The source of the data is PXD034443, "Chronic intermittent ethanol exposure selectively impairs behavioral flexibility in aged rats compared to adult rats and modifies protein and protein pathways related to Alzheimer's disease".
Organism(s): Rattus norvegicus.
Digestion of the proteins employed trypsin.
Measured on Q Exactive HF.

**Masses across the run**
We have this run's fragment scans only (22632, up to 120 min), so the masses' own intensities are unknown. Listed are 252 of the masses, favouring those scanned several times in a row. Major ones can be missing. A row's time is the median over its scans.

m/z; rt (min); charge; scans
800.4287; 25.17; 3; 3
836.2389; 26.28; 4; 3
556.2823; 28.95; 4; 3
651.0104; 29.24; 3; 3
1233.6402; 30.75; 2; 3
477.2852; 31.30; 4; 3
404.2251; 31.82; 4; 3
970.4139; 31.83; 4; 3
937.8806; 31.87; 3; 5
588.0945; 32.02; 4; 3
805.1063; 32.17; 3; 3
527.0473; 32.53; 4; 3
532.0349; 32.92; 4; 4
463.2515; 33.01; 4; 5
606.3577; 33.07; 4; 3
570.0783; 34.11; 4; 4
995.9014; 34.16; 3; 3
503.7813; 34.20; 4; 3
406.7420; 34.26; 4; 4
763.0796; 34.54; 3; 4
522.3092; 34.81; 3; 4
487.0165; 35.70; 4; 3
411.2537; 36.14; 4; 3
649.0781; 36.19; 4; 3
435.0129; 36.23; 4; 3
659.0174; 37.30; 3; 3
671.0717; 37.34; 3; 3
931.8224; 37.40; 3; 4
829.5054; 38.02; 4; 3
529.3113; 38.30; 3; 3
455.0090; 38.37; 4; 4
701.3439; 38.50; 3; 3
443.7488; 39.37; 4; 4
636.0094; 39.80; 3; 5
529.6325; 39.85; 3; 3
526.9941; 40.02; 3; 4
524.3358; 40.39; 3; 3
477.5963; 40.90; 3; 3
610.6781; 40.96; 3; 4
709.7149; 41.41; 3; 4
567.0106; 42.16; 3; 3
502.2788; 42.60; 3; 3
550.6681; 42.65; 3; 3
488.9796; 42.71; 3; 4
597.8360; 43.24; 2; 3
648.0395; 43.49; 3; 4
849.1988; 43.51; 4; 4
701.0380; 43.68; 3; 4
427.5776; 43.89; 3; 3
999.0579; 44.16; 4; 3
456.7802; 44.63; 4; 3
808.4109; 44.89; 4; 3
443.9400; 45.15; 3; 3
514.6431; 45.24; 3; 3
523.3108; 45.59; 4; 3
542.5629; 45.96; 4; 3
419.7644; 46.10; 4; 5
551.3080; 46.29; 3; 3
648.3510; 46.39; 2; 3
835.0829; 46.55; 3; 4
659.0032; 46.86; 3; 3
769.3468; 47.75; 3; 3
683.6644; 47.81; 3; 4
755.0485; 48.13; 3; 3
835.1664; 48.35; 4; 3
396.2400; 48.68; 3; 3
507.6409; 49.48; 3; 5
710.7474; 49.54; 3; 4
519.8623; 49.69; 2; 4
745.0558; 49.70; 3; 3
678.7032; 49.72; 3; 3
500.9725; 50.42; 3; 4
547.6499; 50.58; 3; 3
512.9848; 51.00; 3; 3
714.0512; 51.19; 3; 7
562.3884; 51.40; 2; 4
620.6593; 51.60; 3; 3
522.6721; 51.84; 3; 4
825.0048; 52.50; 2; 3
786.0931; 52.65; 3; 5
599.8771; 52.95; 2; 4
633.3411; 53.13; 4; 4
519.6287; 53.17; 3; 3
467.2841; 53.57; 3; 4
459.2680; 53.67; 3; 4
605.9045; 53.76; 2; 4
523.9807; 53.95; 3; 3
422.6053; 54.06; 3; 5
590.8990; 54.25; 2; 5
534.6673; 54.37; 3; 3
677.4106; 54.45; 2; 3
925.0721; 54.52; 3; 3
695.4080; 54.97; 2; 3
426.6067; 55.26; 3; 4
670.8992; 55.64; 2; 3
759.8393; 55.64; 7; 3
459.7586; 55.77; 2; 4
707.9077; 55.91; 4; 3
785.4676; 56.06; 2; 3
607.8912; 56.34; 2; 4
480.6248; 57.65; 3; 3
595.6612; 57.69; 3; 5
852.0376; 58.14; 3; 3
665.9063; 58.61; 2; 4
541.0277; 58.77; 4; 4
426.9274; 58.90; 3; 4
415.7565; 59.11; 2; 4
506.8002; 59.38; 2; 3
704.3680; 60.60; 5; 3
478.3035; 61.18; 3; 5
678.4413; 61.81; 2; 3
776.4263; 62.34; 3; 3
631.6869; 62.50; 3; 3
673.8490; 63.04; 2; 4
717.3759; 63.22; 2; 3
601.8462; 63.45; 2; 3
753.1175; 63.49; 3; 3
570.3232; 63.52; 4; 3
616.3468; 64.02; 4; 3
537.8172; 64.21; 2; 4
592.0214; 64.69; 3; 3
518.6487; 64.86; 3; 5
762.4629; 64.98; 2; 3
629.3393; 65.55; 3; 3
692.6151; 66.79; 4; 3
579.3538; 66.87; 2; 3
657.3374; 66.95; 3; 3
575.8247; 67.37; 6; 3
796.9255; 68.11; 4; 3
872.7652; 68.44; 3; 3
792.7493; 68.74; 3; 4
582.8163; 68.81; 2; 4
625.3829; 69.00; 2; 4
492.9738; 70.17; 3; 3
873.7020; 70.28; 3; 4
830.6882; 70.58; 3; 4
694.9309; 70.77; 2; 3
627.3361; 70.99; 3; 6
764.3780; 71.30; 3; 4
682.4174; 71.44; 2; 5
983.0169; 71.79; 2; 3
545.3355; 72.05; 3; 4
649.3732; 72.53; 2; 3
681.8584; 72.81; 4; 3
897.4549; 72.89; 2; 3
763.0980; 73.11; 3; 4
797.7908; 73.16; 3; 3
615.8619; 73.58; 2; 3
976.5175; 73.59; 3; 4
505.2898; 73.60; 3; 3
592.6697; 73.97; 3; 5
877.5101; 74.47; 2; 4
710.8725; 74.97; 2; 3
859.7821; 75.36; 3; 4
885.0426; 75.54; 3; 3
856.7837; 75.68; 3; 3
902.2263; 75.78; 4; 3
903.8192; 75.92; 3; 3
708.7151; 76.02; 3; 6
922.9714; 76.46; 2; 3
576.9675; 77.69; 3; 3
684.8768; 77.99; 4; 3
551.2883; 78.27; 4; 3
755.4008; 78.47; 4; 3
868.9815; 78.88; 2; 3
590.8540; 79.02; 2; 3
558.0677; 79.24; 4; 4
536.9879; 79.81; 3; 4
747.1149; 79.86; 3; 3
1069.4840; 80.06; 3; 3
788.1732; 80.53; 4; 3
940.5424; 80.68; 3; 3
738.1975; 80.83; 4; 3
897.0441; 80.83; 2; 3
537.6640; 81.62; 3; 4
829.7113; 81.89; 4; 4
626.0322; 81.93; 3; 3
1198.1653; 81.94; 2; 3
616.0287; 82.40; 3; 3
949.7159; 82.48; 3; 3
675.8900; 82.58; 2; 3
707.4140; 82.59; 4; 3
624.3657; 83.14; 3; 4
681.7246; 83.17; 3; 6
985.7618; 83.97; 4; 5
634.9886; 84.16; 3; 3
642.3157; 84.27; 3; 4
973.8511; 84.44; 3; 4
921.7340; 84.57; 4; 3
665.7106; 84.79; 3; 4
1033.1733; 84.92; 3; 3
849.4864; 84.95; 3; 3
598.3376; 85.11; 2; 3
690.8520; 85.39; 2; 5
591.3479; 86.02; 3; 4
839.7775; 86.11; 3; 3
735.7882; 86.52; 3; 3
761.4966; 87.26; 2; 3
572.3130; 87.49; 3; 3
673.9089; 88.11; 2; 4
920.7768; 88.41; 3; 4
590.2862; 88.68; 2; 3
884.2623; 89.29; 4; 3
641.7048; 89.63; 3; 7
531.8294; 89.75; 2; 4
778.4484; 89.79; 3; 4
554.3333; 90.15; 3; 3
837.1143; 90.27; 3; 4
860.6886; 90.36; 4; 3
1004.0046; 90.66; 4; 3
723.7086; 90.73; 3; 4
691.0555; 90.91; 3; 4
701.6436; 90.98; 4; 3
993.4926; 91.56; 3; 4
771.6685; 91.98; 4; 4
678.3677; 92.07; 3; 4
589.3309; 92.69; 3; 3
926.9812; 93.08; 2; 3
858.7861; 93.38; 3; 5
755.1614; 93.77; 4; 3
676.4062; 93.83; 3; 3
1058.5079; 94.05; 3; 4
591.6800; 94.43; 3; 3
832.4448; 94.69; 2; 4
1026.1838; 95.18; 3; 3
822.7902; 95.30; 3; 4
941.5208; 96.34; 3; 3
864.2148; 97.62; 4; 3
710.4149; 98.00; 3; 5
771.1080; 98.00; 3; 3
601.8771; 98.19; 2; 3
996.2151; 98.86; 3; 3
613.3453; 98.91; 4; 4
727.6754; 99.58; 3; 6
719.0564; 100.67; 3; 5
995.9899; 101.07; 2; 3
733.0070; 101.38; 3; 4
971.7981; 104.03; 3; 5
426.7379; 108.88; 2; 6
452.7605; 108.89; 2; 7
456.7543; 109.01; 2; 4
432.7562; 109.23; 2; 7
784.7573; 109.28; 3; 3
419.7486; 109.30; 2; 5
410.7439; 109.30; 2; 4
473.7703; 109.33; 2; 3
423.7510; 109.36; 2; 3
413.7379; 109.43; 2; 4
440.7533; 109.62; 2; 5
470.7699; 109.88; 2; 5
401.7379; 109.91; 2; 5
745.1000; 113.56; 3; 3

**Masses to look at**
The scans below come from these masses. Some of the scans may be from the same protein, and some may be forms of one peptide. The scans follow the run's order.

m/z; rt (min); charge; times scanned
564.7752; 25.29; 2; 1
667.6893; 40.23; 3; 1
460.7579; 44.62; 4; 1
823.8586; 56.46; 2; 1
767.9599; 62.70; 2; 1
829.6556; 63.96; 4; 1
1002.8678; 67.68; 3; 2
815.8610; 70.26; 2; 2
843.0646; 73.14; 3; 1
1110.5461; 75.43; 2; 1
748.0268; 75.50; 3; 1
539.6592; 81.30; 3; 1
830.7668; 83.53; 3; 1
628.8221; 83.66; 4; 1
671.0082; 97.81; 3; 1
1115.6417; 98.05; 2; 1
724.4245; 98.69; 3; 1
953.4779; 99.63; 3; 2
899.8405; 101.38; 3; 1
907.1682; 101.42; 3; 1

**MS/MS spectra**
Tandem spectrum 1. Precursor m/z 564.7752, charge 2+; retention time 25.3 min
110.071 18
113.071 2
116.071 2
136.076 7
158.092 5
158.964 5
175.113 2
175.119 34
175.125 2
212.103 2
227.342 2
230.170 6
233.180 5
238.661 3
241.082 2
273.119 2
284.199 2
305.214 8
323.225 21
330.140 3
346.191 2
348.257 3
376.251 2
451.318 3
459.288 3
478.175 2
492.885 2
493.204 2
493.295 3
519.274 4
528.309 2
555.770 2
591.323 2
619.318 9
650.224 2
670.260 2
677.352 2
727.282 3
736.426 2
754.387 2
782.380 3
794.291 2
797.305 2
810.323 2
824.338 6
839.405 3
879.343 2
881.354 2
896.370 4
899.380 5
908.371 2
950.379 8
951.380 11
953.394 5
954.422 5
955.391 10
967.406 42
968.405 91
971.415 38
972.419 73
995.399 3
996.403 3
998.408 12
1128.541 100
Fragment matches:
| m/z | ion |
|---|---|
| 175.119 | y1 +R |
| 670.260 | y5 |
| 727.282 | y6 +G |
| 459.288 | b2 +[+304.2071]-PG |
| 619.318 | b3 +C[+57.0215] |
| 782.380 | b4 +Y |
| 839.405 | b5 +G |
| 954.422 | b6 +D |
| 158.092 | y1-NH3 |
| 273.119 | y2-NH3 |
| 330.140 | y3-NH3 |
| 493.204 | y4-NH3 |
| 591.323 | a3 |
| 754.387 | a4 |
| 555.770 | prec-H2O 2+ |
| 1128.541 | prec |
| 136.076 | Imm-Y |
| 305.214 | tag ion |
ID: [+304.2071]-PGC[+57.0215]YGDR
Conf.: 90%
Other contenders: nothing close

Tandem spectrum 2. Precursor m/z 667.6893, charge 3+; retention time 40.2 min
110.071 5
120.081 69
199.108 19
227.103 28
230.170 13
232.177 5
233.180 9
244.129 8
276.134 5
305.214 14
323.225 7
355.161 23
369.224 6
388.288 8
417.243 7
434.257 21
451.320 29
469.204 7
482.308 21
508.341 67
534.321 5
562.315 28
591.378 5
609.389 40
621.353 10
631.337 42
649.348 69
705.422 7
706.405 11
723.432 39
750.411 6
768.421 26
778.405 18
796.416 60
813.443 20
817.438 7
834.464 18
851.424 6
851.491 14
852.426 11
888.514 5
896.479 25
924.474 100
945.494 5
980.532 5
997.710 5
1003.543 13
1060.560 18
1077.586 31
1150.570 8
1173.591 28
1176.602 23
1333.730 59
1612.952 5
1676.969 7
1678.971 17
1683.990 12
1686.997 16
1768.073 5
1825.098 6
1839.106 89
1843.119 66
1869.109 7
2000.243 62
Fragment matches:
| m/z | ion |
|---|---|
| 451.320 | y1 +K[+304.2071] |
| 508.341 | y2 +G |
| 609.389 | y3 +T |
| 723.432 | y4 +N |
| 851.491 | y5 +Q |
| 980.532 | y6 +E |
| 1077.586 | y7 +P |
| 434.257 | b1 +[+304.2071]-E |
| 562.315 | b2 +Q |
| 649.348 | b3 +S |
| 796.416 | b4 +F |
| 924.474 | b5 +Q |
| 1150.570 | b7 +PE |
| 591.378 | y3-H2O |
| 705.422 | y4-H2O |
| 706.405 | y4-NH3 |
| 834.464 | y5-NH3 |
| 417.243 | y5-H2O 2+ |
| 1060.560 | y7-NH3 |
| 631.337 | b3-H2O |
| 778.405 | b4-H2O |
| 534.321 | a2 |
| 621.353 | a3 |
| 768.421 | a4 |
| 896.479 | a5 |
| 199.108 | internal PE-CO |
| 227.103 | internal PE |
| 276.134 | internal FQ |
| 355.161 | internal QPE |
| 469.204 | internal PEQN |
| 120.081 | Imm-F |
| 305.214 | tag ion |
ID: [+304.2071]-EQSFQPEQNTGK[+304.2071]
Conf.: 99%
Other contenders: nothing close

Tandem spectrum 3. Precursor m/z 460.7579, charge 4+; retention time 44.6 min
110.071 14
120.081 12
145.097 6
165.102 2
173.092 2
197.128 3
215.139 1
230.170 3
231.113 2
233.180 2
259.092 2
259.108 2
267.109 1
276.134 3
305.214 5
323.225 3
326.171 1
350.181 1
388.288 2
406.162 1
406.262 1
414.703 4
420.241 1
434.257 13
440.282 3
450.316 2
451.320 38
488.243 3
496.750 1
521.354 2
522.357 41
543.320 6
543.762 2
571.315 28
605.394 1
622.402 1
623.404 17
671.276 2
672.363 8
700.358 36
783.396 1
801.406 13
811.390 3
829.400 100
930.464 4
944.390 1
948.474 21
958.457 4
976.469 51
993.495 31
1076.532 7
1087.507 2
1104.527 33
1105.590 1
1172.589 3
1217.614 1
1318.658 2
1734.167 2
Fragment matches:
| m/z | ion |
|---|---|
| 451.320 | y1 +K[+304.2071] |
| 522.357 | y2 +A |
| 623.404 | y3 +T |
| 434.257 | b1 +[+304.2071]-E |
| 571.315 | b2 +H |
| 700.358 | b3 +E |
| 829.400 | b4 +E |
| 976.469 | b5 +F |
| 1104.527 | b6 +Q |
| 1217.614 | b7 +I |
| 1318.658 | b8 +T |
| 605.394 | y3-H2O |
| 811.390 | b4-H2O |
| 958.457 | b5-H2O |
| 1087.507 | b6-NH3 |
| 543.762 | b6-H2O 2+ |
| 406.262 | a1 |
| 543.320 | a2 |
| 672.363 | a3 |
| 801.406 | a4 |
| 948.474 | a5 |
| 1076.532 | a6 |
| 145.097 | internal TA-CO |
| 173.092 | internal TA |
| 197.128 | internal IT-H2O |
| 215.139 | internal IT |
| 259.092 | internal EE |
| 267.109 | internal HE |
| 276.134 | internal FQ |
| 406.162 | internal EEF |
| 110.071 | Imm-H |
| 120.081 | Imm-F |
| 305.214 | tag ion |
ID: [+304.2071]-EHEEFQITAK[+304.2071]
Conf.: 99%
Other contenders: nothing close

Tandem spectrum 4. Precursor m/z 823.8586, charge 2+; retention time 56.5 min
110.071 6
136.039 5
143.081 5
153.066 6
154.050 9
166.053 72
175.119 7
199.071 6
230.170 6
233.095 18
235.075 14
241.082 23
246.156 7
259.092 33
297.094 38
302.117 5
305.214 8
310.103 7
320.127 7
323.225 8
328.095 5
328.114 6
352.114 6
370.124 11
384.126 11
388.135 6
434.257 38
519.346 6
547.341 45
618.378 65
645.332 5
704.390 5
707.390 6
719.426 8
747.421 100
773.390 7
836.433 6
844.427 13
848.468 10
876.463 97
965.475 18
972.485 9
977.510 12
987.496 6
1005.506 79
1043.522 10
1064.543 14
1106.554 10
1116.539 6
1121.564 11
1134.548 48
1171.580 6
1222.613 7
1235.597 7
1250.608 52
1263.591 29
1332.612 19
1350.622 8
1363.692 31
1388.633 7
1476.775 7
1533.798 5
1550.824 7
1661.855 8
Fragment matches:
| m/z | ion |
|---|---|
| 166.053 | y1 +M[+15.9949] |
| 297.094 | y2 +M |
| 384.126 | y3 +S |
| 434.257 | b1 +[+304.2071]-E |
| 547.341 | b2 +I |
| 618.378 | b3 +A |
| 747.421 | b4 +E |
| 876.463 | b5 +E |
| 1005.506 | b6 +E |
| 1134.548 | b7 +E |
| 1263.591 | b8 +E |
| 1350.622 | b9 +S |
| 233.095 | y2-CH4SO |
| 320.127 | y3-CH4SO |
| 987.496 | b6-H2O |
| 1116.539 | b7-H2O |
| 1332.612 | b9-H2O |
| 519.346 | a2 |
| 719.426 | a4 |
| 848.468 | a5 |
| 977.510 | a6 |
| 1106.554 | a7 |
| 1235.597 | a8 |
| 241.082 | internal EE-H2O |
| 259.092 | internal EE |
| 370.124 | internal EEE-H2O |
| 388.135 | internal EEE |
| 305.214 | tag ion |
ID: [+304.2071]-EIAEEEEESMM[+15.9949]
Conf.: 95%
Other contenders: nothing close

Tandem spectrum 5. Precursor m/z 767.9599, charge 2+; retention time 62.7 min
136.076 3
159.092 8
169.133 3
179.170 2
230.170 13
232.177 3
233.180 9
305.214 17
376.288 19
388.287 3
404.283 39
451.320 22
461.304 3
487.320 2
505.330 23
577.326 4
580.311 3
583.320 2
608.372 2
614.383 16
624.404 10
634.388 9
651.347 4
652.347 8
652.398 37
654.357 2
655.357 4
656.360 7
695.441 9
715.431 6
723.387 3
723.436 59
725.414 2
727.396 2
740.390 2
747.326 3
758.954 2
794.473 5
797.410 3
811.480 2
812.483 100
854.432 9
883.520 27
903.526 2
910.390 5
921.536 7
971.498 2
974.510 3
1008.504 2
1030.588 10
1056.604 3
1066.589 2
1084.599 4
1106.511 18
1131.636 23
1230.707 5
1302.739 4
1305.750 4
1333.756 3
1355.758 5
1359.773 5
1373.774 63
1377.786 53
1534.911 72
Fragment matches:
| m/z | ion |
|---|---|
| 451.320 | y1 +K[+304.2071] |
| 614.383 | y2 +Y |
| 715.431 | y3 +T |
| 812.483 | y4 +P |
| 883.520 | y5 +A |
| 1030.588 | y6 +F |
| 1131.636 | y7 +T |
| 404.283 | b1 +[+304.2071]-V |
| 505.330 | b2 +T |
| 652.398 | b3 +F |
| 723.436 | b4 +A |
| 921.536 | b6 +PT |
| 1084.599 | b7 +Y |
| 794.473 | y4-H2O |
| 487.320 | b2-H2O |
| 634.388 | b3-H2O |
| 903.526 | b6-H2O |
| 1066.589 | b7-H2O |
| 376.288 | a1 |
| 624.404 | a3 |
| 695.441 | a4 |
| 1056.604 | a7 |
| 758.954 | prec-H2O 2+ |
| 1534.911 | prec |
| 136.076 | Imm-Y |
| 305.214 | tag ion |
ID: [+304.2071]-VTFAPTYK[+304.2071]
Conf.: 99%
Other contenders: nothing close

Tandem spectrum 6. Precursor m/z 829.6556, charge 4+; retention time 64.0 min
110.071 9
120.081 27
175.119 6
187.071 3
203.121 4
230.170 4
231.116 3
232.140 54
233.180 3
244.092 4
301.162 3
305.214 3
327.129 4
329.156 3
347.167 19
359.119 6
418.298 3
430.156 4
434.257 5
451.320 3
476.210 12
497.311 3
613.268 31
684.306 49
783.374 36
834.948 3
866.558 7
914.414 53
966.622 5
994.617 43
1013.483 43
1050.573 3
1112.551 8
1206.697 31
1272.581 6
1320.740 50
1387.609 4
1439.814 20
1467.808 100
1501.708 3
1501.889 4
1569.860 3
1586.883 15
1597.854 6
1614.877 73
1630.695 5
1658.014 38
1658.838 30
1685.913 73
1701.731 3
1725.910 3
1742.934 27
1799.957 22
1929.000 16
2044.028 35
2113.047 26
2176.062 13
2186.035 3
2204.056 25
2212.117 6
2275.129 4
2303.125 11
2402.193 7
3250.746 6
Fragment matches:
| m/z | ion |
|---|---|
| 175.119 | y1 +R |
| 232.140 | y2 +G |
| 347.167 | y3 +N[+0.9840] |
| 476.210 | y4 +E |
| 613.268 | y5 +H |
| 684.306 | y6 +A |
| 783.374 | y7 +V |
| 914.414 | y8 +M |
| 1013.483 | y9 +V |
| 1112.551 | y10 +V |
| 1272.581 | y11 +C[+57.0215] |
| 1387.609 | y12 +D |
| 1630.695 | y15 +GGE |
| 1701.731 | y16 +A |
| 434.257 | b1 +[+304.2071]-E |
| 866.558 | b2 +K[+304.2071] |
| 994.617 | b3 +Q |
| 1206.697 | b5 +PD |
| 1320.740 | b6 +N |
| 1467.808 | b7 +F |
| 1614.877 | b8 +F |
| 1685.913 | b9 +A |
| 1742.934 | b10 +G |
| 1799.957 | b11 +G |
| 1929.000 | b12 +E |
| 2044.028 | b13 +D |
| 2204.056 | b14 +C[+57.0215] |
| 2303.125 | b15 +V |
| 2402.193 | b16 +V |
| 329.156 | y3-H2O |
| 1597.854 | b8-NH3 |
| 834.948 | b9-NH3 2+ |
| 1725.910 | b10-NH3 |
| 2186.035 | b14-H2O |
| 966.622 | a3 |
| 1439.814 | a7 |
| 1586.883 | a8 |
| 2176.062 | a14 |
| 2275.129 | a15 |
| 187.071 | internal GE |
| 203.121 | internal VM-CO |
| 231.116 | internal VM |
| 244.092 | internal GGE |
| 327.129 | internal PDN |
| 359.119 | internal GGED |
| 110.071 | Imm-H |
| 120.081 | Imm-F |
| 305.214 | tag ion |
ID: [+304.2071]-EK[+304.2071]QPDNFFAGGEDC[+57.0215]VVMVAHEN[+0.9840]GR
Conf.: 99%
Other contenders: nothing close

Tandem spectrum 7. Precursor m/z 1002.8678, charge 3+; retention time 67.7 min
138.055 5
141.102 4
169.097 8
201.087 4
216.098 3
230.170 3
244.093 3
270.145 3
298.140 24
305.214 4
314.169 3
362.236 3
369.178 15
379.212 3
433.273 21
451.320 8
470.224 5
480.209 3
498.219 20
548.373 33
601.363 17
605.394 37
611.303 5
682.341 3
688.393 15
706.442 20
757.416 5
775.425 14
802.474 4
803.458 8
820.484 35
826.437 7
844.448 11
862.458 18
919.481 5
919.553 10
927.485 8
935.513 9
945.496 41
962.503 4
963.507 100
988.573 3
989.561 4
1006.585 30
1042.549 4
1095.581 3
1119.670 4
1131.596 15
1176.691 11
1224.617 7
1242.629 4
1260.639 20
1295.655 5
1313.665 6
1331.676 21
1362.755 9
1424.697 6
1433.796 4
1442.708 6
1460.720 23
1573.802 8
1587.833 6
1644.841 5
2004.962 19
Fragment matches:
| m/z | ion |
|---|---|
| 451.320 | y1 +K[+304.2071] |
| 548.373 | y2 +P |
| 605.394 | y3 +G |
| 706.442 | y4 +T |
| 820.484 | y5 +N |
| 919.553 | y6 +V |
| 1006.585 | y7 +S |
| 1119.670 | y8 +I |
| 1176.691 | y9 +G |
| 1362.755 | y11 +GE |
| 1433.796 | y12 +A |
| 362.236 | b1 +[+304.2071]-G |
| 433.273 | b2 +A |
| 601.363 | b4 +PA |
| 688.393 | b5 +S |
| 775.425 | b6 +S |
| 862.458 | b7 +S |
| 963.507 | b8 +T |
| 1131.596 | b10 +PA |
| 1260.639 | b11 +E |
| 1331.676 | b12 +A |
| 1460.720 | b13 +E |
| 1573.802 | b14 +L |
| 1644.841 | b15 +A |
| 802.474 | y5-H2O |
| 803.458 | y5-NH3 |
| 988.573 | y7-H2O |
| 989.561 | y7-NH3 |
| 757.416 | b6-H2O |
| 844.448 | b7-H2O |
| 945.496 | b8-H2O |
| 1042.549 | b9-H2O |
| 1242.629 | b11-H2O |
| 1313.665 | b12-H2O |
| 1442.708 | b13-H2O |
| 935.513 | a8 |
| 141.102 | internal AP-CO |
| 169.097 | internal AP |
| 201.087 | internal AE |
| 216.098 | internal NT |
| 244.093 | internal GEG |
| 270.145 | internal TPA |
| 298.140 | internal PAE |
| 314.169 | internal AEL |
| 369.178 | internal PAEA |
| 498.219 | internal PAEAE |
| 611.303 | internal PAEAEL |
| 305.214 | tag ion |
ID: [+304.2071]-GAPASSSTPAEAELAGEGISVNTGPK[+304.2071]
Conf.: 99%
Other contenders: nothing close

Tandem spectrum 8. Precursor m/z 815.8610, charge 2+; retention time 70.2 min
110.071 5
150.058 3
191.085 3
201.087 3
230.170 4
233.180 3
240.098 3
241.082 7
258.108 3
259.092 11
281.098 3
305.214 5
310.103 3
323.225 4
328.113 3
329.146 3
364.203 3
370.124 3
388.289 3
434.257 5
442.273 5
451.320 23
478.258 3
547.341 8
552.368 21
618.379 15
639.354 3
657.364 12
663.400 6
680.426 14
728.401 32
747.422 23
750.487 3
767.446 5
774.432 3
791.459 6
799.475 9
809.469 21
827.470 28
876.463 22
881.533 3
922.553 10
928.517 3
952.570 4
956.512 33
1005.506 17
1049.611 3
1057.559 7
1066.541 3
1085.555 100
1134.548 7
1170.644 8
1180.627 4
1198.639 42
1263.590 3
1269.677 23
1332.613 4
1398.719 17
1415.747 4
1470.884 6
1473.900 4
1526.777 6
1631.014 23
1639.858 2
Against scan 4, this peptide measures about 16.00 Da lighter. The peaks in common include scan 4's b1, b2, b3, b4, b5, b6, b7 and b8. Shifted by that mass: scan 4's y1 to 150.058, y2 to 281.098.
Fragment matches:
| m/z | ion |
|---|---|
| 150.058 | y1 +M |
| 281.098 | y2 +M |
| 434.257 | b1 +[+304.2071]-E |
| 547.341 | b2 +I |
| 618.379 | b3 +A |
| 747.422 | b4 +E |
| 876.463 | b5 +E |
| 1005.506 | b6 +E |
| 1134.548 | b7 +E |
| 1263.590 | b8 +E |
| 1332.613 | b9-H2O |
| 305.214 | tag ion |
ID: [+304.2071]-EIAEEEEESMM
Conf.: 99%
Other contenders: nothing close

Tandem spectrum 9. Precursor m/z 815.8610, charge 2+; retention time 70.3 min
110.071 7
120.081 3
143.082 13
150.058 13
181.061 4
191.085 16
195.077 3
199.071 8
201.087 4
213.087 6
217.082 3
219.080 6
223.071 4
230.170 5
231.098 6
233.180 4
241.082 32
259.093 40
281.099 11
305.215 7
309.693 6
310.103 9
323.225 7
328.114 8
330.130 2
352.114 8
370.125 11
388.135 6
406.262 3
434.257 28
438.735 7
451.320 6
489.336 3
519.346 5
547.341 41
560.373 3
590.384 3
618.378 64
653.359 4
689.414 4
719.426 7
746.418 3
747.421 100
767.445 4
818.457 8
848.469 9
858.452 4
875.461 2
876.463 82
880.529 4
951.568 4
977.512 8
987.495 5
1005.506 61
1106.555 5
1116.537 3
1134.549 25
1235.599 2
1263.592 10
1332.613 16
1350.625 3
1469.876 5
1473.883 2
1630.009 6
The same precursor as scan 8 and at about the same time. The peaks in common include that scan's b3, b4, b5, b6, b7, b8, y1 and y2.
Fragment matches:
| m/z | ion |
|---|---|
| 150.058 | y1 +M |
| 281.099 | y2 +M |
| 434.257 | b1 +[+304.2071]-E |
| 547.341 | b2 +I |
| 618.378 | b3 +A |
| 747.421 | b4 +E |
| 876.463 | b5 +E |
| 1005.506 | b6 +E |
| 1134.549 | b7 +E |
| 1263.592 | b8 +E |
| 1350.625 | b9 +S |
| 858.452 | b5-H2O |
| 987.495 | b6-H2O |
| 1116.537 | b7-H2O |
| 1332.613 | b9-H2O |
| 406.262 | a1 |
| 519.346 | a2 |
| 590.384 | a3 |
| 719.426 | a4 |
| 848.469 | a5 |
| 977.512 | a6 |
| 1106.555 | a7 |
| 1235.599 | a8 |
| 191.085 | internal SM-CO |
| 199.071 | internal ES-H2O |
| 201.087 | internal AE |
| 217.082 | internal ES |
| 219.080 | internal SM |
| 231.098 | internal EE-CO |
| 241.082 | internal EE-H2O |
| 259.093 | internal EE |
| 330.130 | internal AEE |
| 370.125 | internal EEE-H2O |
| 388.135 | internal EEE |
| 305.215 | tag ion |
ID: [+304.2071]-EIAEEEEESMM
Conf.: 99%
Other contenders: nothing close

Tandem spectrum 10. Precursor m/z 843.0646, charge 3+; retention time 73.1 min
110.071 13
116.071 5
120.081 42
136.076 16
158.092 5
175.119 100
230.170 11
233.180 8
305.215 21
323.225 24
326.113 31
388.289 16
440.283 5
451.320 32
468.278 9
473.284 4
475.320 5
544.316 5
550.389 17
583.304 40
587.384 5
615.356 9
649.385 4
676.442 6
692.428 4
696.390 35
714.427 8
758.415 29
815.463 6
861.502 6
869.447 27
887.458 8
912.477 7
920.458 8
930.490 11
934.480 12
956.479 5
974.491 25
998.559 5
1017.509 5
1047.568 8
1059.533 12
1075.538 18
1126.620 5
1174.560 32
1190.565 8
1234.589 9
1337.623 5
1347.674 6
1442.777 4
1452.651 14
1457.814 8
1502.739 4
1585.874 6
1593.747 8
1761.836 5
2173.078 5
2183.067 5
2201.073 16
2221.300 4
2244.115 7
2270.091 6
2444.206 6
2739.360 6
Fragment matches:
| m/z | ion |
|---|---|
| 175.119 | y1 +R |
| 326.113 | y2 +C[+47.9847] |
| 758.415 | y3 +K[+304.2071] |
| 887.458 | y4 +E |
| 974.491 | y5 +S |
| 1075.538 | y6 +T |
| 1190.565 | y7 +D |
| 468.278 | b1 +[+304.2071]-Y |
| 583.304 | b2 +D |
| 696.390 | b3 +L |
| 930.490 | b5 +FS |
| 1059.533 | b6 +E |
| 1174.560 | b7 +D |
| 1337.623 | b8 +Y |
| 1452.651 | b9 +D |
| 158.092 | y1-NH3 |
| 869.447 | y4-H2O |
| 956.479 | y5-H2O |
| 912.477 | b5-H2O |
| 440.283 | a1 |
| 649.385 | internal SEK[+304.2071] |
| 120.081 | Imm-F |
| 136.076 | Imm-Y |
| 305.215 | tag ion |
ID: [+304.2071]-YDLFSEDYDTSEK[+304.2071]C[+47.9847]R
Conf.: 90%
Other contenders: nothing close

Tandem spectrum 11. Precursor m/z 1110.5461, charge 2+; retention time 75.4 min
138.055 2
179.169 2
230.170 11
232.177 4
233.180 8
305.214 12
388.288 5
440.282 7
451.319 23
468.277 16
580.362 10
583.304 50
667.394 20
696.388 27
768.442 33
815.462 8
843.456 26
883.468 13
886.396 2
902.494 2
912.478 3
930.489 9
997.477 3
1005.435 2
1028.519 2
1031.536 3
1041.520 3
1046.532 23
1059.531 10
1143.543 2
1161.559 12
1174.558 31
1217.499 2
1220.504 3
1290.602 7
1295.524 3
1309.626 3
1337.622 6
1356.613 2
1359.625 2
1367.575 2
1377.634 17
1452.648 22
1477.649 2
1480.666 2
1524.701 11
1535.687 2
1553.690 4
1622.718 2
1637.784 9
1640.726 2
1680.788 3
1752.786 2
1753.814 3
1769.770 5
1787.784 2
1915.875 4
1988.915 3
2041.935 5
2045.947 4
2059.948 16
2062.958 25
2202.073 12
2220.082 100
Relative to scan 10, this peptide measures about 307.09 Da lighter. The peaks in common include scan 10's b1, b2, b3, b5, b6, b7, b8 and b9. Shifted by that mass: scan 10's y3 to 451.319 (y1 here), y4 to 580.362 (y2 here), y5 to 667.394 (y3 here), y6 to 768.442 (y4 here), y7 to 883.468 (y5 here).
Fragment matches:
| m/z | ion |
|---|---|
| 451.319 | y1 +K[+304.2071] |
| 580.362 | y2 +E |
| 667.394 | y3 +S |
| 768.442 | y4 +T |
| 883.468 | y5 +D |
| 1046.532 | y6 +Y |
| 1161.559 | y7 +D |
| 1290.602 | y8 +E |
| 1377.634 | y9 +S |
| 1524.701 | y10 +F |
| 1637.784 | y11 +L |
| 468.277 | b1 +[+304.2071]-Y |
| 583.304 | b2 +D |
| 696.388 | b3 +L |
| 843.456 | b4 +F |
| 930.489 | b5 +S |
| 1059.531 | b6 +E |
| 1174.558 | b7 +D |
| 1337.622 | b8 +Y |
| 1452.648 | b9 +D |
| 1553.690 | b10 +T |
| 1640.726 | b11 +S |
| 1769.770 | b12 +E |
| 1028.519 | y6-H2O |
| 1143.543 | y7-H2O |
| 1359.625 | y9-H2O |
| 912.478 | b5-H2O |
| 1041.520 | b6-H2O |
| 1535.687 | b10-H2O |
| 1622.718 | b11-H2O |
| 440.282 | a1 |
| 815.462 | a4 |
| 902.494 | a5 |
| 1031.536 | a6 |
| 1309.626 | a8 |
| 2220.082 | prec |
| 305.214 | tag ion |
ID: [+304.2071]-YDLFSEDYDTSEK[+304.2071]
Conf.: 99%
Other contenders: nothing close

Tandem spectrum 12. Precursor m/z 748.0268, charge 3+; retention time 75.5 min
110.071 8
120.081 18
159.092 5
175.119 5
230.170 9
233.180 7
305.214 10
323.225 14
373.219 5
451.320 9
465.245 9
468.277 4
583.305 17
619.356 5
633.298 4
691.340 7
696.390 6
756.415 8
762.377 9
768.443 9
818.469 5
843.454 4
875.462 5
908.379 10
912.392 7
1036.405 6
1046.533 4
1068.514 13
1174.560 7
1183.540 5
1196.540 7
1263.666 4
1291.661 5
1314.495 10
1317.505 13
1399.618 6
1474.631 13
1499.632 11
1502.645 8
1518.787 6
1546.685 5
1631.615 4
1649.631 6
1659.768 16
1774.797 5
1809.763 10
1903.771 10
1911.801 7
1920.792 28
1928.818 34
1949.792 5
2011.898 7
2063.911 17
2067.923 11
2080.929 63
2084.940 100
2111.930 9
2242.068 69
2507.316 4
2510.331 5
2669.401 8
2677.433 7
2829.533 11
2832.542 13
Compared with scan 11, this peptide measures about 21.98 Da heavier. The peaks in common include scan 11's b1, b2, b3, b4, b7, y1 and y4. Shifted by that mass: that scan's b9 to 1474.631, y6 to 1068.514, y7 to 1183.540, y9 to 1399.618, y10 to 1546.685.
Fragment matches:
| m/z | ion |
|---|---|
| 451.320 | y1 +K[+304.2071] |
| 768.443 | y4 +TSE |
| 1068.514 | y6 +YD[+21.9819] |
| 1183.540 | y7 +D |
| 1399.618 | y9 +SE |
| 1546.685 | y10 +F |
| 1659.768 | y11 +L |
| 1774.797 | y12 +D |
| 468.277 | b1 +[+304.2071]-Y |
| 583.305 | b2 +D |
| 696.390 | b3 +L |
| 843.454 | b4 +F |
| 1174.560 | b7 +SED |
| 1474.631 | b9 +YD[+21.9819] |
| 2242.068 | prec |
| 120.081 | Imm-F |
| 305.214 | tag ion |
ID: [+304.2071]-YDLFSEDYDTSEK[+304.2071], carrying a sodium ion in place of a proton (+21.982 Da) at an undetermined site
Conf.: 90%
Other contenders: nothing close

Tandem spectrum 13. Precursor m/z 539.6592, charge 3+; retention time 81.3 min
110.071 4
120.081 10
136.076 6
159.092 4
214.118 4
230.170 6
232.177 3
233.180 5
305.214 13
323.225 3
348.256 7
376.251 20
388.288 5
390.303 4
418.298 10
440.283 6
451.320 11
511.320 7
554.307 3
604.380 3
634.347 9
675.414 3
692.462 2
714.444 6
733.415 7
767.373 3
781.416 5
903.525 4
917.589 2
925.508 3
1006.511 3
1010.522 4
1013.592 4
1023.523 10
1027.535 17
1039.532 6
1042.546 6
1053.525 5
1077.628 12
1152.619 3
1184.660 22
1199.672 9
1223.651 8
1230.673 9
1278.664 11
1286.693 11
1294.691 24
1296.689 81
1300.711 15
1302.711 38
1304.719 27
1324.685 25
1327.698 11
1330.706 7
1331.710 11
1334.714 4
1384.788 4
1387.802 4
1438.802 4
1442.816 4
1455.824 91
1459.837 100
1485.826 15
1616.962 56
Fragment matches:
| m/z | ion |
|---|---|
| 451.320 | y1 +K[+304.2071] |
| 692.462 | y3 +LQ |
| 1013.592 | y6 +AVE[+21.9819] |
| 1199.672 | y7 +W |
| 418.298 | b1 +[+304.2071]-L |
| 604.380 | b2 +W |
| 675.414 | b3 +A |
| 925.508 | b5 +VE[+21.9819] |
| 390.303 | a1 |
| 1616.962 | prec |
| 159.092 | Imm-W |
| 305.214 | tag ion |
ID: [+304.2071]-LWAVELQK[+304.2071] plus a sodium ion in place of a proton (+21.982 Da), site not determined
Conf.: 40%
Other contenders: nothing close

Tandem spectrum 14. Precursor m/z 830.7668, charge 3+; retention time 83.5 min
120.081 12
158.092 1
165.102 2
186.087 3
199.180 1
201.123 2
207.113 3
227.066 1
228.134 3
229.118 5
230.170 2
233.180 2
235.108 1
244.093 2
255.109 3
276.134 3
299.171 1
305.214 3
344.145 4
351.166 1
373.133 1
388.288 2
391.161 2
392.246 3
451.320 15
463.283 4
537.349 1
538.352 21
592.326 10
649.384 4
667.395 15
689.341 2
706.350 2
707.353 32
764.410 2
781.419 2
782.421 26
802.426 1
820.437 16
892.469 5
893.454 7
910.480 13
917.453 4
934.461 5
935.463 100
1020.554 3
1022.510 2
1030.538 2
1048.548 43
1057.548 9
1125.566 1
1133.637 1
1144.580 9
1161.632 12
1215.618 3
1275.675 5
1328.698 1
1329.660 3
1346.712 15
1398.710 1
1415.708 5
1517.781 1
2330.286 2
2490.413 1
Fragment matches:
| m/z | ion |
|---|---|
| 451.320 | y1 +K[+304.2071] |
| 538.352 | y2 +S |
| 667.395 | y3 +E |
| 782.421 | y4 +D |
| 910.480 | y5 +Q |
| 1057.548 | y6 +F |
| 1144.580 | y7 +S |
| 1215.618 | y8 +A |
| 1329.660 | y9 +N |
| 892.469 | y13 2+ |
| 392.246 | b1 +[+304.2071]-S |
| 463.283 | b2 +A |
| 592.326 | b3 +E |
| 707.353 | b4 +D |
| 820.437 | b5 +L |
| 935.463 | b6 +D |
| 1048.548 | b7 +L |
| 1161.632 | b8 +L |
| 1275.675 | b9 +N |
| 1346.712 | b10 +A |
| 649.384 | y3-H2O |
| 764.410 | y4-H2O |
| 893.454 | y5-NH3 |
| 689.341 | b4-H2O |
| 802.426 | b5-H2O |
| 917.453 | b6-H2O |
| 1030.538 | b7-H2O |
| 1328.698 | b10-H2O |
| 1020.554 | a7 |
| 1133.637 | a8 |
| 158.092 | internal NA-CO |
| 186.087 | internal NA |
| 201.123 | internal DL-CO |
| 207.113 | internal SF-CO |
| 228.134 | internal LN |
| 229.118 | internal DL |
| 235.108 | internal SF |
| 244.093 | internal QD |
| 276.134 | internal FQ |
| 299.171 | internal LNA |
| 344.145 | internal DLD |
| 373.133 | internal QDE |
| 391.161 | internal FQD |
| 120.081 | Imm-F |
| 305.214 | tag ion |
ID: [+304.2071]-SAEDLDLLNASFQDESK[+304.2071]
Conf.: 99%
Other contenders: nothing close

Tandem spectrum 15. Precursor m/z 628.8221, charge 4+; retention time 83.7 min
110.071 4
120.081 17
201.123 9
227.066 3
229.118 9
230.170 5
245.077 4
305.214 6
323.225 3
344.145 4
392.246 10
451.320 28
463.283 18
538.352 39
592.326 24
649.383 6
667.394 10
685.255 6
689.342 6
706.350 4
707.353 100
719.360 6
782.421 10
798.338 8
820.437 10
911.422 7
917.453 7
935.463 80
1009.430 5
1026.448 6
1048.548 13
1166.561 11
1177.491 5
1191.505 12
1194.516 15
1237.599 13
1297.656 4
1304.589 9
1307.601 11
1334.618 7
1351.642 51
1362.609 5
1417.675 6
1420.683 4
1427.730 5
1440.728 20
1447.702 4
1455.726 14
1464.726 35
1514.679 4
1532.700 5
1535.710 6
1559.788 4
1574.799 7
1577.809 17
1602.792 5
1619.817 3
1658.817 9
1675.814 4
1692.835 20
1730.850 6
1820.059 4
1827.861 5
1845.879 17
Fragment matches: no assignments
ID: no reliable match

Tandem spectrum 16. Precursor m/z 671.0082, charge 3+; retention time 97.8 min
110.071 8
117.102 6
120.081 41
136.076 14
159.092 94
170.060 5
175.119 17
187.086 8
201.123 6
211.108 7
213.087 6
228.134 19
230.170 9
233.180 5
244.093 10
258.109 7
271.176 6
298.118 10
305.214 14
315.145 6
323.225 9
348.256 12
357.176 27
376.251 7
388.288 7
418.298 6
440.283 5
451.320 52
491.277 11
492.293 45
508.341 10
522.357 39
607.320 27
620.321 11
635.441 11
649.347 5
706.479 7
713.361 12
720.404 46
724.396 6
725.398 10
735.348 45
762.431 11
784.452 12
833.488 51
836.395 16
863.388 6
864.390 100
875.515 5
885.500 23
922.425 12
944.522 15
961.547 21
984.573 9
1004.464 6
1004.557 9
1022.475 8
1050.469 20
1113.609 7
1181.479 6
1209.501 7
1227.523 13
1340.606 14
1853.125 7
Fragment matches:
| m/z | ion |
|---|---|
| 175.119 | y1 +R |
| 492.293 | y4 +GFI |
| 607.320 | y5 +D |
| 720.404 | y6 +L |
| 833.488 | y7 +L |
| 961.547 | y8 +Q |
| 376.251 | b1 +[+304.2071]-A |
| 491.277 | b2 +D |
| 620.321 | b3 +E |
| 735.348 | b4 +D |
| 864.390 | b5 +E |
| 1050.469 | b6 +W |
| 271.176 | y2-NH3 |
| 944.522 | y8-NH3 |
| 348.256 | a1 |
| 836.395 | a5 |
| 1022.475 | a6 |
| 315.145 | internal WQ |
| 120.081 | Imm-F |
| 159.092 | Imm-W |
| 305.214 | tag ion |
ID: [+304.2071]-ADEDEWQLLDGFIR
Conf.: 99%
Other contenders: nothing close

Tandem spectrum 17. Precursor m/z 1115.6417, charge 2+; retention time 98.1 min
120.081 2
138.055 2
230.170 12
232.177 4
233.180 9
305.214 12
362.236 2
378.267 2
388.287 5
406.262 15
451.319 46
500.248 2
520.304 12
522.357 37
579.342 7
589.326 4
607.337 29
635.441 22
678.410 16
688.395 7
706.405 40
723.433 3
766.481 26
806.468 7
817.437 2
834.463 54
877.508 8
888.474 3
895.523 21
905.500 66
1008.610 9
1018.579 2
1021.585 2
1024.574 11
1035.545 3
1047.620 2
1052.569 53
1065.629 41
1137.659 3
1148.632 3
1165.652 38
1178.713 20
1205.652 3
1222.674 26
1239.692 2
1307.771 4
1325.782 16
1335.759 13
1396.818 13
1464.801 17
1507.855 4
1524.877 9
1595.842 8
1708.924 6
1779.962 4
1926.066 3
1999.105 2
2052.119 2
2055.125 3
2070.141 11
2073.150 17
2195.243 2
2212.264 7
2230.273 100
Fragment matches:
| m/z | ion |
|---|---|
| 451.319 | y1 +K[+304.2071] |
| 522.357 | y2 +A |
| 635.441 | y3 +L |
| 766.481 | y4 +M |
| 895.523 | y5 +E |
| 1008.610 | y6 +L |
| 1065.629 | y7 +G |
| 1178.713 | y8 +L |
| 1325.782 | y9 +F |
| 1396.818 | y10 +A |
| 1524.877 | y11 +Q |
| 406.262 | b1 +[+304.2071]-T |
| 520.304 | b2 +N |
| 607.337 | b3 +S |
| 706.405 | b4 +V |
| 834.463 | b5 +Q |
| 905.500 | b6 +A |
| 1052.569 | b7 +F |
| 1165.652 | b8 +L |
| 1222.674 | b9 +G |
| 1335.759 | b10 +L |
| 1464.801 | b11 +E |
| 1595.842 | b12 +M |
| 1708.924 | b13 +L |
| 1779.962 | b14 +A |
| 877.508 | y5-H2O |
| 1047.620 | y7-H2O |
| 1307.771 | y9-H2O |
| 1507.855 | y11-NH3 |
| 589.326 | b3-H2O |
| 688.395 | b4-H2O |
| 817.437 | b5-NH3 |
| 888.474 | b6-NH3 |
| 1035.545 | b7-NH3 |
| 1148.632 | b8-NH3 |
| 1205.652 | b9-NH3 |
| 378.267 | a1 |
| 579.342 | a3 |
| 678.410 | a4 |
| 806.468 | a5 |
| 1024.574 | a7 |
| 1137.659 | a8 |
| 2230.273 | prec |
| 120.081 | Imm-F |
| 305.214 | tag ion |
ID: [+304.2071]-TNSVQAFLGLEMLAK[+304.2071]
Conf.: 99%
Other contenders: nothing close

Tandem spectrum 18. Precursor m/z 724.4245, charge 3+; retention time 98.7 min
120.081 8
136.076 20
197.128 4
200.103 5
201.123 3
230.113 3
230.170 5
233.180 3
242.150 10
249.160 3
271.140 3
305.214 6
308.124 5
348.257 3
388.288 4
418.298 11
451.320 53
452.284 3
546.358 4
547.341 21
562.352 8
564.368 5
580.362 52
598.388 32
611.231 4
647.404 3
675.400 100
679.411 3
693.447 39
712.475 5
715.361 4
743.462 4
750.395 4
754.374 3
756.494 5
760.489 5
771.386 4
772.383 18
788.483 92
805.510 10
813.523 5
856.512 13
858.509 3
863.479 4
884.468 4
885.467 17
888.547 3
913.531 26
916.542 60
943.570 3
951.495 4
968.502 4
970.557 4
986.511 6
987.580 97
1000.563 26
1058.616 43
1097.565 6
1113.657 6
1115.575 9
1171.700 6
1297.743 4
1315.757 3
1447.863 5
Fragment matches:
| m/z | ion |
|---|---|
| 451.320 | y1 +K[+304.2071] |
| 580.362 | y2 +E |
| 693.447 | y3 +L |
| 856.512 | y4 +Y |
| 913.531 | y5 +G |
| 1000.563 | y6 +S |
| 1113.657 | y7 +L |
| 418.298 | b1 +[+304.2071]-L |
| 547.341 | b2 +E |
| 675.400 | b3 +Q |
| 788.483 | b4 +L |
| 916.542 | b5 +Q |
| 987.580 | b6 +A |
| 1058.616 | b7 +A |
| 1171.700 | b8 +L |
| 1315.757 | b10 +SG |
| 562.352 | y2-H2O |
| 970.557 | b6-NH3 |
| 1297.743 | b10-H2O |
| 647.404 | a3 |
| 760.489 | a4 |
| 888.547 | a5 |
| 200.103 | internal QA |
| 201.123 | internal LS |
| 242.150 | internal QL |
| 271.140 | internal QAA |
| 308.124 | internal SGY |
| 136.076 | Imm-Y |
| 305.214 | tag ion |
ID: [+304.2071]-LEQLQAALSGYLEK[+304.2071]
Conf.: 99%
Other contenders: nothing close

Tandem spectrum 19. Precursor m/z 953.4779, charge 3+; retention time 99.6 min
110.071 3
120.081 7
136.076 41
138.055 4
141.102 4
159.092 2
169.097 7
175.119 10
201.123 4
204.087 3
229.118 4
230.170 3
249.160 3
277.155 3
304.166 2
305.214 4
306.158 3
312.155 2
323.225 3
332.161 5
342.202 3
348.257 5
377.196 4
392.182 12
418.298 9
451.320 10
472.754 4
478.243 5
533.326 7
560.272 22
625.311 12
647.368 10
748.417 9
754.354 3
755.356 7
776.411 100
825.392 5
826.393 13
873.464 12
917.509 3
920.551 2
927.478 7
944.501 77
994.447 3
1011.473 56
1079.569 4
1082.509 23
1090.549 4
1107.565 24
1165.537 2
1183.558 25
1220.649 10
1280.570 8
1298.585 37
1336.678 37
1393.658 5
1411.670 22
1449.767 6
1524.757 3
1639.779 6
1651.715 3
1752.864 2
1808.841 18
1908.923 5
Fragment matches:
| m/z | ion |
|---|---|
| 175.119 | y1 +R |
| 306.158 | y2 +M |
| 377.196 | y3 +A |
| 478.243 | y4 +T |
| 625.311 | y5 +F |
| 754.354 | y6 +E |
| 825.392 | y7 +A |
| 418.298 | b1 +[+304.2071]-I |
| 533.326 | b2 +D |
| 647.368 | b3 +N |
| 776.411 | b4 +E |
| 873.464 | b5 +P |
| 944.501 | b6 +A |
| 1107.565 | b7 +Y |
| 1220.649 | b8 +L |
| 1165.537 | y11-NH3 |
| 927.478 | b6-NH3 |
| 748.417 | a4 |
| 1079.569 | a7 |
| 141.102 | internal PA-CO |
| 169.097 | internal PA |
| 201.123 | internal LD-CO |
| 229.118 | internal LD |
| 249.160 | internal YL-CO |
| 277.155 | internal YL |
| 332.161 | internal PAY |
| 342.202 | internal LDI |
| 392.182 | internal YLD |
| 560.272 | internal PAYLD |
| 120.081 | Imm-F |
| 136.076 | Imm-Y |
| 305.214 | tag ion |
ID: [+304.2071]-IDNEPAYLDILDTAGQAEFTAMR
Conf.: 99%
Other contenders: nothing close

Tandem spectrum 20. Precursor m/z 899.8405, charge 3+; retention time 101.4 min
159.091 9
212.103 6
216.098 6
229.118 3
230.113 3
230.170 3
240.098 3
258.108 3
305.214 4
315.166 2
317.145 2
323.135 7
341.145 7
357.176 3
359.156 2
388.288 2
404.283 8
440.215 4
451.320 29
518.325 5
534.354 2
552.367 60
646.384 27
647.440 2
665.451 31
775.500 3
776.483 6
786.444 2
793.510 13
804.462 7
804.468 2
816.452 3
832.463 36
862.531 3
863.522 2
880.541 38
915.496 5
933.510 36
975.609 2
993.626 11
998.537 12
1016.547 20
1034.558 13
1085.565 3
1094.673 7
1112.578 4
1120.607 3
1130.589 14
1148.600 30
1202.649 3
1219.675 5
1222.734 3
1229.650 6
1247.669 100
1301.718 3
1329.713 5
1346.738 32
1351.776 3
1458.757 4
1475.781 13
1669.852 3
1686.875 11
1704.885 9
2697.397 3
Fragment matches:
| m/z | ion |
|---|---|
| 451.320 | y1 +K[+304.2071] |
| 552.367 | y2 +T |
| 665.451 | y3 +L |
| 793.510 | y4 +Q |
| 880.541 | y5 +S |
| 993.626 | y6 +L |
| 1094.673 | y7 +T |
| 1222.734 | y8 +Q |
| 1351.776 | y9 +E |
| 404.283 | b1 +[+304.2071]-V |
| 518.325 | b2 +N |
| 646.384 | b3 +Q |
| 832.463 | b4 +W |
| 933.510 | b5 +T |
| 1034.558 | b6 +T |
| 1148.600 | b7 +N |
| 1247.669 | b8 +V |
| 1346.738 | b9 +V |
| 1475.781 | b10 +E |
| 1704.885 | b12 +QT |
| 534.354 | y2-H2O |
| 647.440 | y3-H2O |
| 775.500 | y4-H2O |
| 776.483 | y4-NH3 |
| 862.531 | y5-H2O |
| 863.522 | y5-NH3 |
| 975.609 | y6-H2O |
| 915.496 | b5-H2O |
| 1016.547 | b6-H2O |
| 1130.589 | b7-H2O |
| 1229.650 | b8-H2O |
| 1329.713 | b9-NH3 |
| 1458.757 | b10-NH3 |
| 1686.875 | b12-H2O |
| 804.468 | a4 |
| 1120.607 | a7 |
| 1219.675 | a8 |
| 212.103 | internal QT-H2O |
| 216.098 | internal TN |
| 229.118 | internal VE |
| 230.113 | internal QT |
| 240.098 | internal EQ-H2O |
| 258.108 | internal EQ |
| 315.166 | internal TNV |
| 317.145 | internal TTN |
| 341.145 | internal EQT-H2O |
| 357.176 | internal VEQ |
| 359.156 | internal EQT |
| 159.091 | Imm-W |
| 305.214 | tag ion |
ID: [+304.2071]-VNQWTTNVVEQTLSQLTK[+304.2071]
Conf.: 99%
Other contenders: nothing close

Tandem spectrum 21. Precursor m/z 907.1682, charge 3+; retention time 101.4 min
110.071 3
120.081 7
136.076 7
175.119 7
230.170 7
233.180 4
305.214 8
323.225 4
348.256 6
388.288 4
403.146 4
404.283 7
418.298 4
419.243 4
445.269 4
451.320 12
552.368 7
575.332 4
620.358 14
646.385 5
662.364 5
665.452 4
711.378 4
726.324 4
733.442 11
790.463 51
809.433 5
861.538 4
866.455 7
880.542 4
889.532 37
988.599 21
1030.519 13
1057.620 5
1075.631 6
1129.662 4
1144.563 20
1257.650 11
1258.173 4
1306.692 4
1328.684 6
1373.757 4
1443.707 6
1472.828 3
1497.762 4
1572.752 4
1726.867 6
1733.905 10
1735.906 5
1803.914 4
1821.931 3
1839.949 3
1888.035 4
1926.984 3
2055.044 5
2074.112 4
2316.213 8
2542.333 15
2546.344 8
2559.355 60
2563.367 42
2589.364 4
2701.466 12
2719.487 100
Fragment matches:
| m/z | ion |
|---|---|
| 451.320 | y1 +K[+304.2071] |
| 552.368 | y2 +T |
| 665.452 | y3 +L |
| 880.542 | y5 +SQ |
| 1373.757 | y9 |
| 1472.828 | y10 +V |
| 1888.035 | y14 |
| 2074.112 | y15 +W |
| 2316.213 | y17 +NQ |
| 404.283 | b1 +[+304.2071]-V |
| 646.385 | b3 +NQ |
| 1497.762 | b10 |
| 1726.867 | b12 +QT |
| 1839.949 | b13 +L |
| 1926.984 | b14 +S |
| 2055.044 | b15 +Q |
| 1821.931 | b13-H2O |
| 2719.487 | prec |
| 305.214 | tag ion |
ID: [+304.2071]-VNQWTTNVVEQTLSQLTK[+304.2071], carrying a sodium ion in place of a proton (+21.982 Da) at an undetermined site
Conf.: 40%
Other contenders: nothing close

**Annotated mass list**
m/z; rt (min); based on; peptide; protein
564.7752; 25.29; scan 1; [+304.2071]-PGC[+57.0215]YGDR; Ncan
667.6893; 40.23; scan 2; [+304.2071]-EQSFQPEQNTGK[+304.2071]; Wdr18
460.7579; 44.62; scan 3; [+304.2071]-EHEEFQITAK[+304.2071]; Trio
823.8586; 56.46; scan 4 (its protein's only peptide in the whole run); [+304.2071]-EIAEEEEESMM[+15.9949]; Slc6a7 (rests on one peptide)
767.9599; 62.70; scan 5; [+304.2071]-VTFAPTYK[+304.2071]; Synj1
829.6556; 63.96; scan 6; [+304.2071]-EK[+304.2071]QPDNFFAGGEDC[+57.0215]VVMVAHEN[+0.9840]GR; Ncan
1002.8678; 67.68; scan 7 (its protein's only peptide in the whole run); [+304.2071]-GAPASSSTPAEAELAGEGISVNTGPK[+304.2071]; Pdcl (rests on one peptide)
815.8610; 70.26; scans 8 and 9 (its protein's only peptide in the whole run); [+304.2071]-EIAEEEEESMM; Slc6a7 (rests on one peptide)
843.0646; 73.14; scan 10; [+304.2071]-YDLFSEDYDTSEK[+304.2071]C[+47.9847]R; Synj1
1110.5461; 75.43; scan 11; [+304.2071]-YDLFSEDYDTSEK[+304.2071]; Synj1
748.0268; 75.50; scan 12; [+304.2071]-YDLFSEDYDTSEK[+304.2071], carrying a sodium ion in place of a proton (+21.982 Da) at an undetermined site; Synj1
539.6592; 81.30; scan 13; [+304.2071]-LWAVELQK[+304.2071] plus a sodium ion in place of a proton (+21.982 Da), site not determined (only a guess); Synj1, if the peptide is right
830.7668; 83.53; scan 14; [+304.2071]-SAEDLDLLNASFQDESK[+304.2071]; Synj1
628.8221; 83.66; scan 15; unknown; -
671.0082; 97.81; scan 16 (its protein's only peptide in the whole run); [+304.2071]-ADEDEWQLLDGFIR; Depdc5 (rests on one peptide)
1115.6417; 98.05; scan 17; [+304.2071]-TNSVQAFLGLEMLAK[+304.2071]; Synj1
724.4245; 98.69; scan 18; [+304.2071]-LEQLQAALSGYLEK[+304.2071]; Wdr18
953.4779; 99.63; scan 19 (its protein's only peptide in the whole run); [+304.2071]-IDNEPAYLDILDTAGQAEFTAMR; Rit2 (rests on one peptide)
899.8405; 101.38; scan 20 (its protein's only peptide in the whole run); [+304.2071]-VNQWTTNVVEQTLSQLTK[+304.2071]; Dynlt1 (rests on one peptide)
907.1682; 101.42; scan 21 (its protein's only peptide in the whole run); [+304.2071]-VNQWTTNVVEQTLSQLTK[+304.2071] with a sodium ion in place of a proton (+21.982 Da); the site is not settled (only a guess); Dynlt1, if the peptide is right (rests on one peptide)

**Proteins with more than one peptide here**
- Scans 1 and 6: 2 peptides of Neurocan core protein (Ncan, P55067). These scans cover residues 224-230 and 1112-1135 of its 1257 residues.
- Scans 2 and 18: 2 peptides of WD repeat-containing protein 18 (Wdr18, Q499N3). These scans cover residues 252-263 and 376-389 of its 431 residues.
- Scans 5, 10, 11, 12, 14 and 17: 5 peptides of Synaptojanin-1 (Synj1, Q62910). These scans cover residues 390-404, 778-800 and 820-836 of its 1574 residues. Scan 13 may belong here too.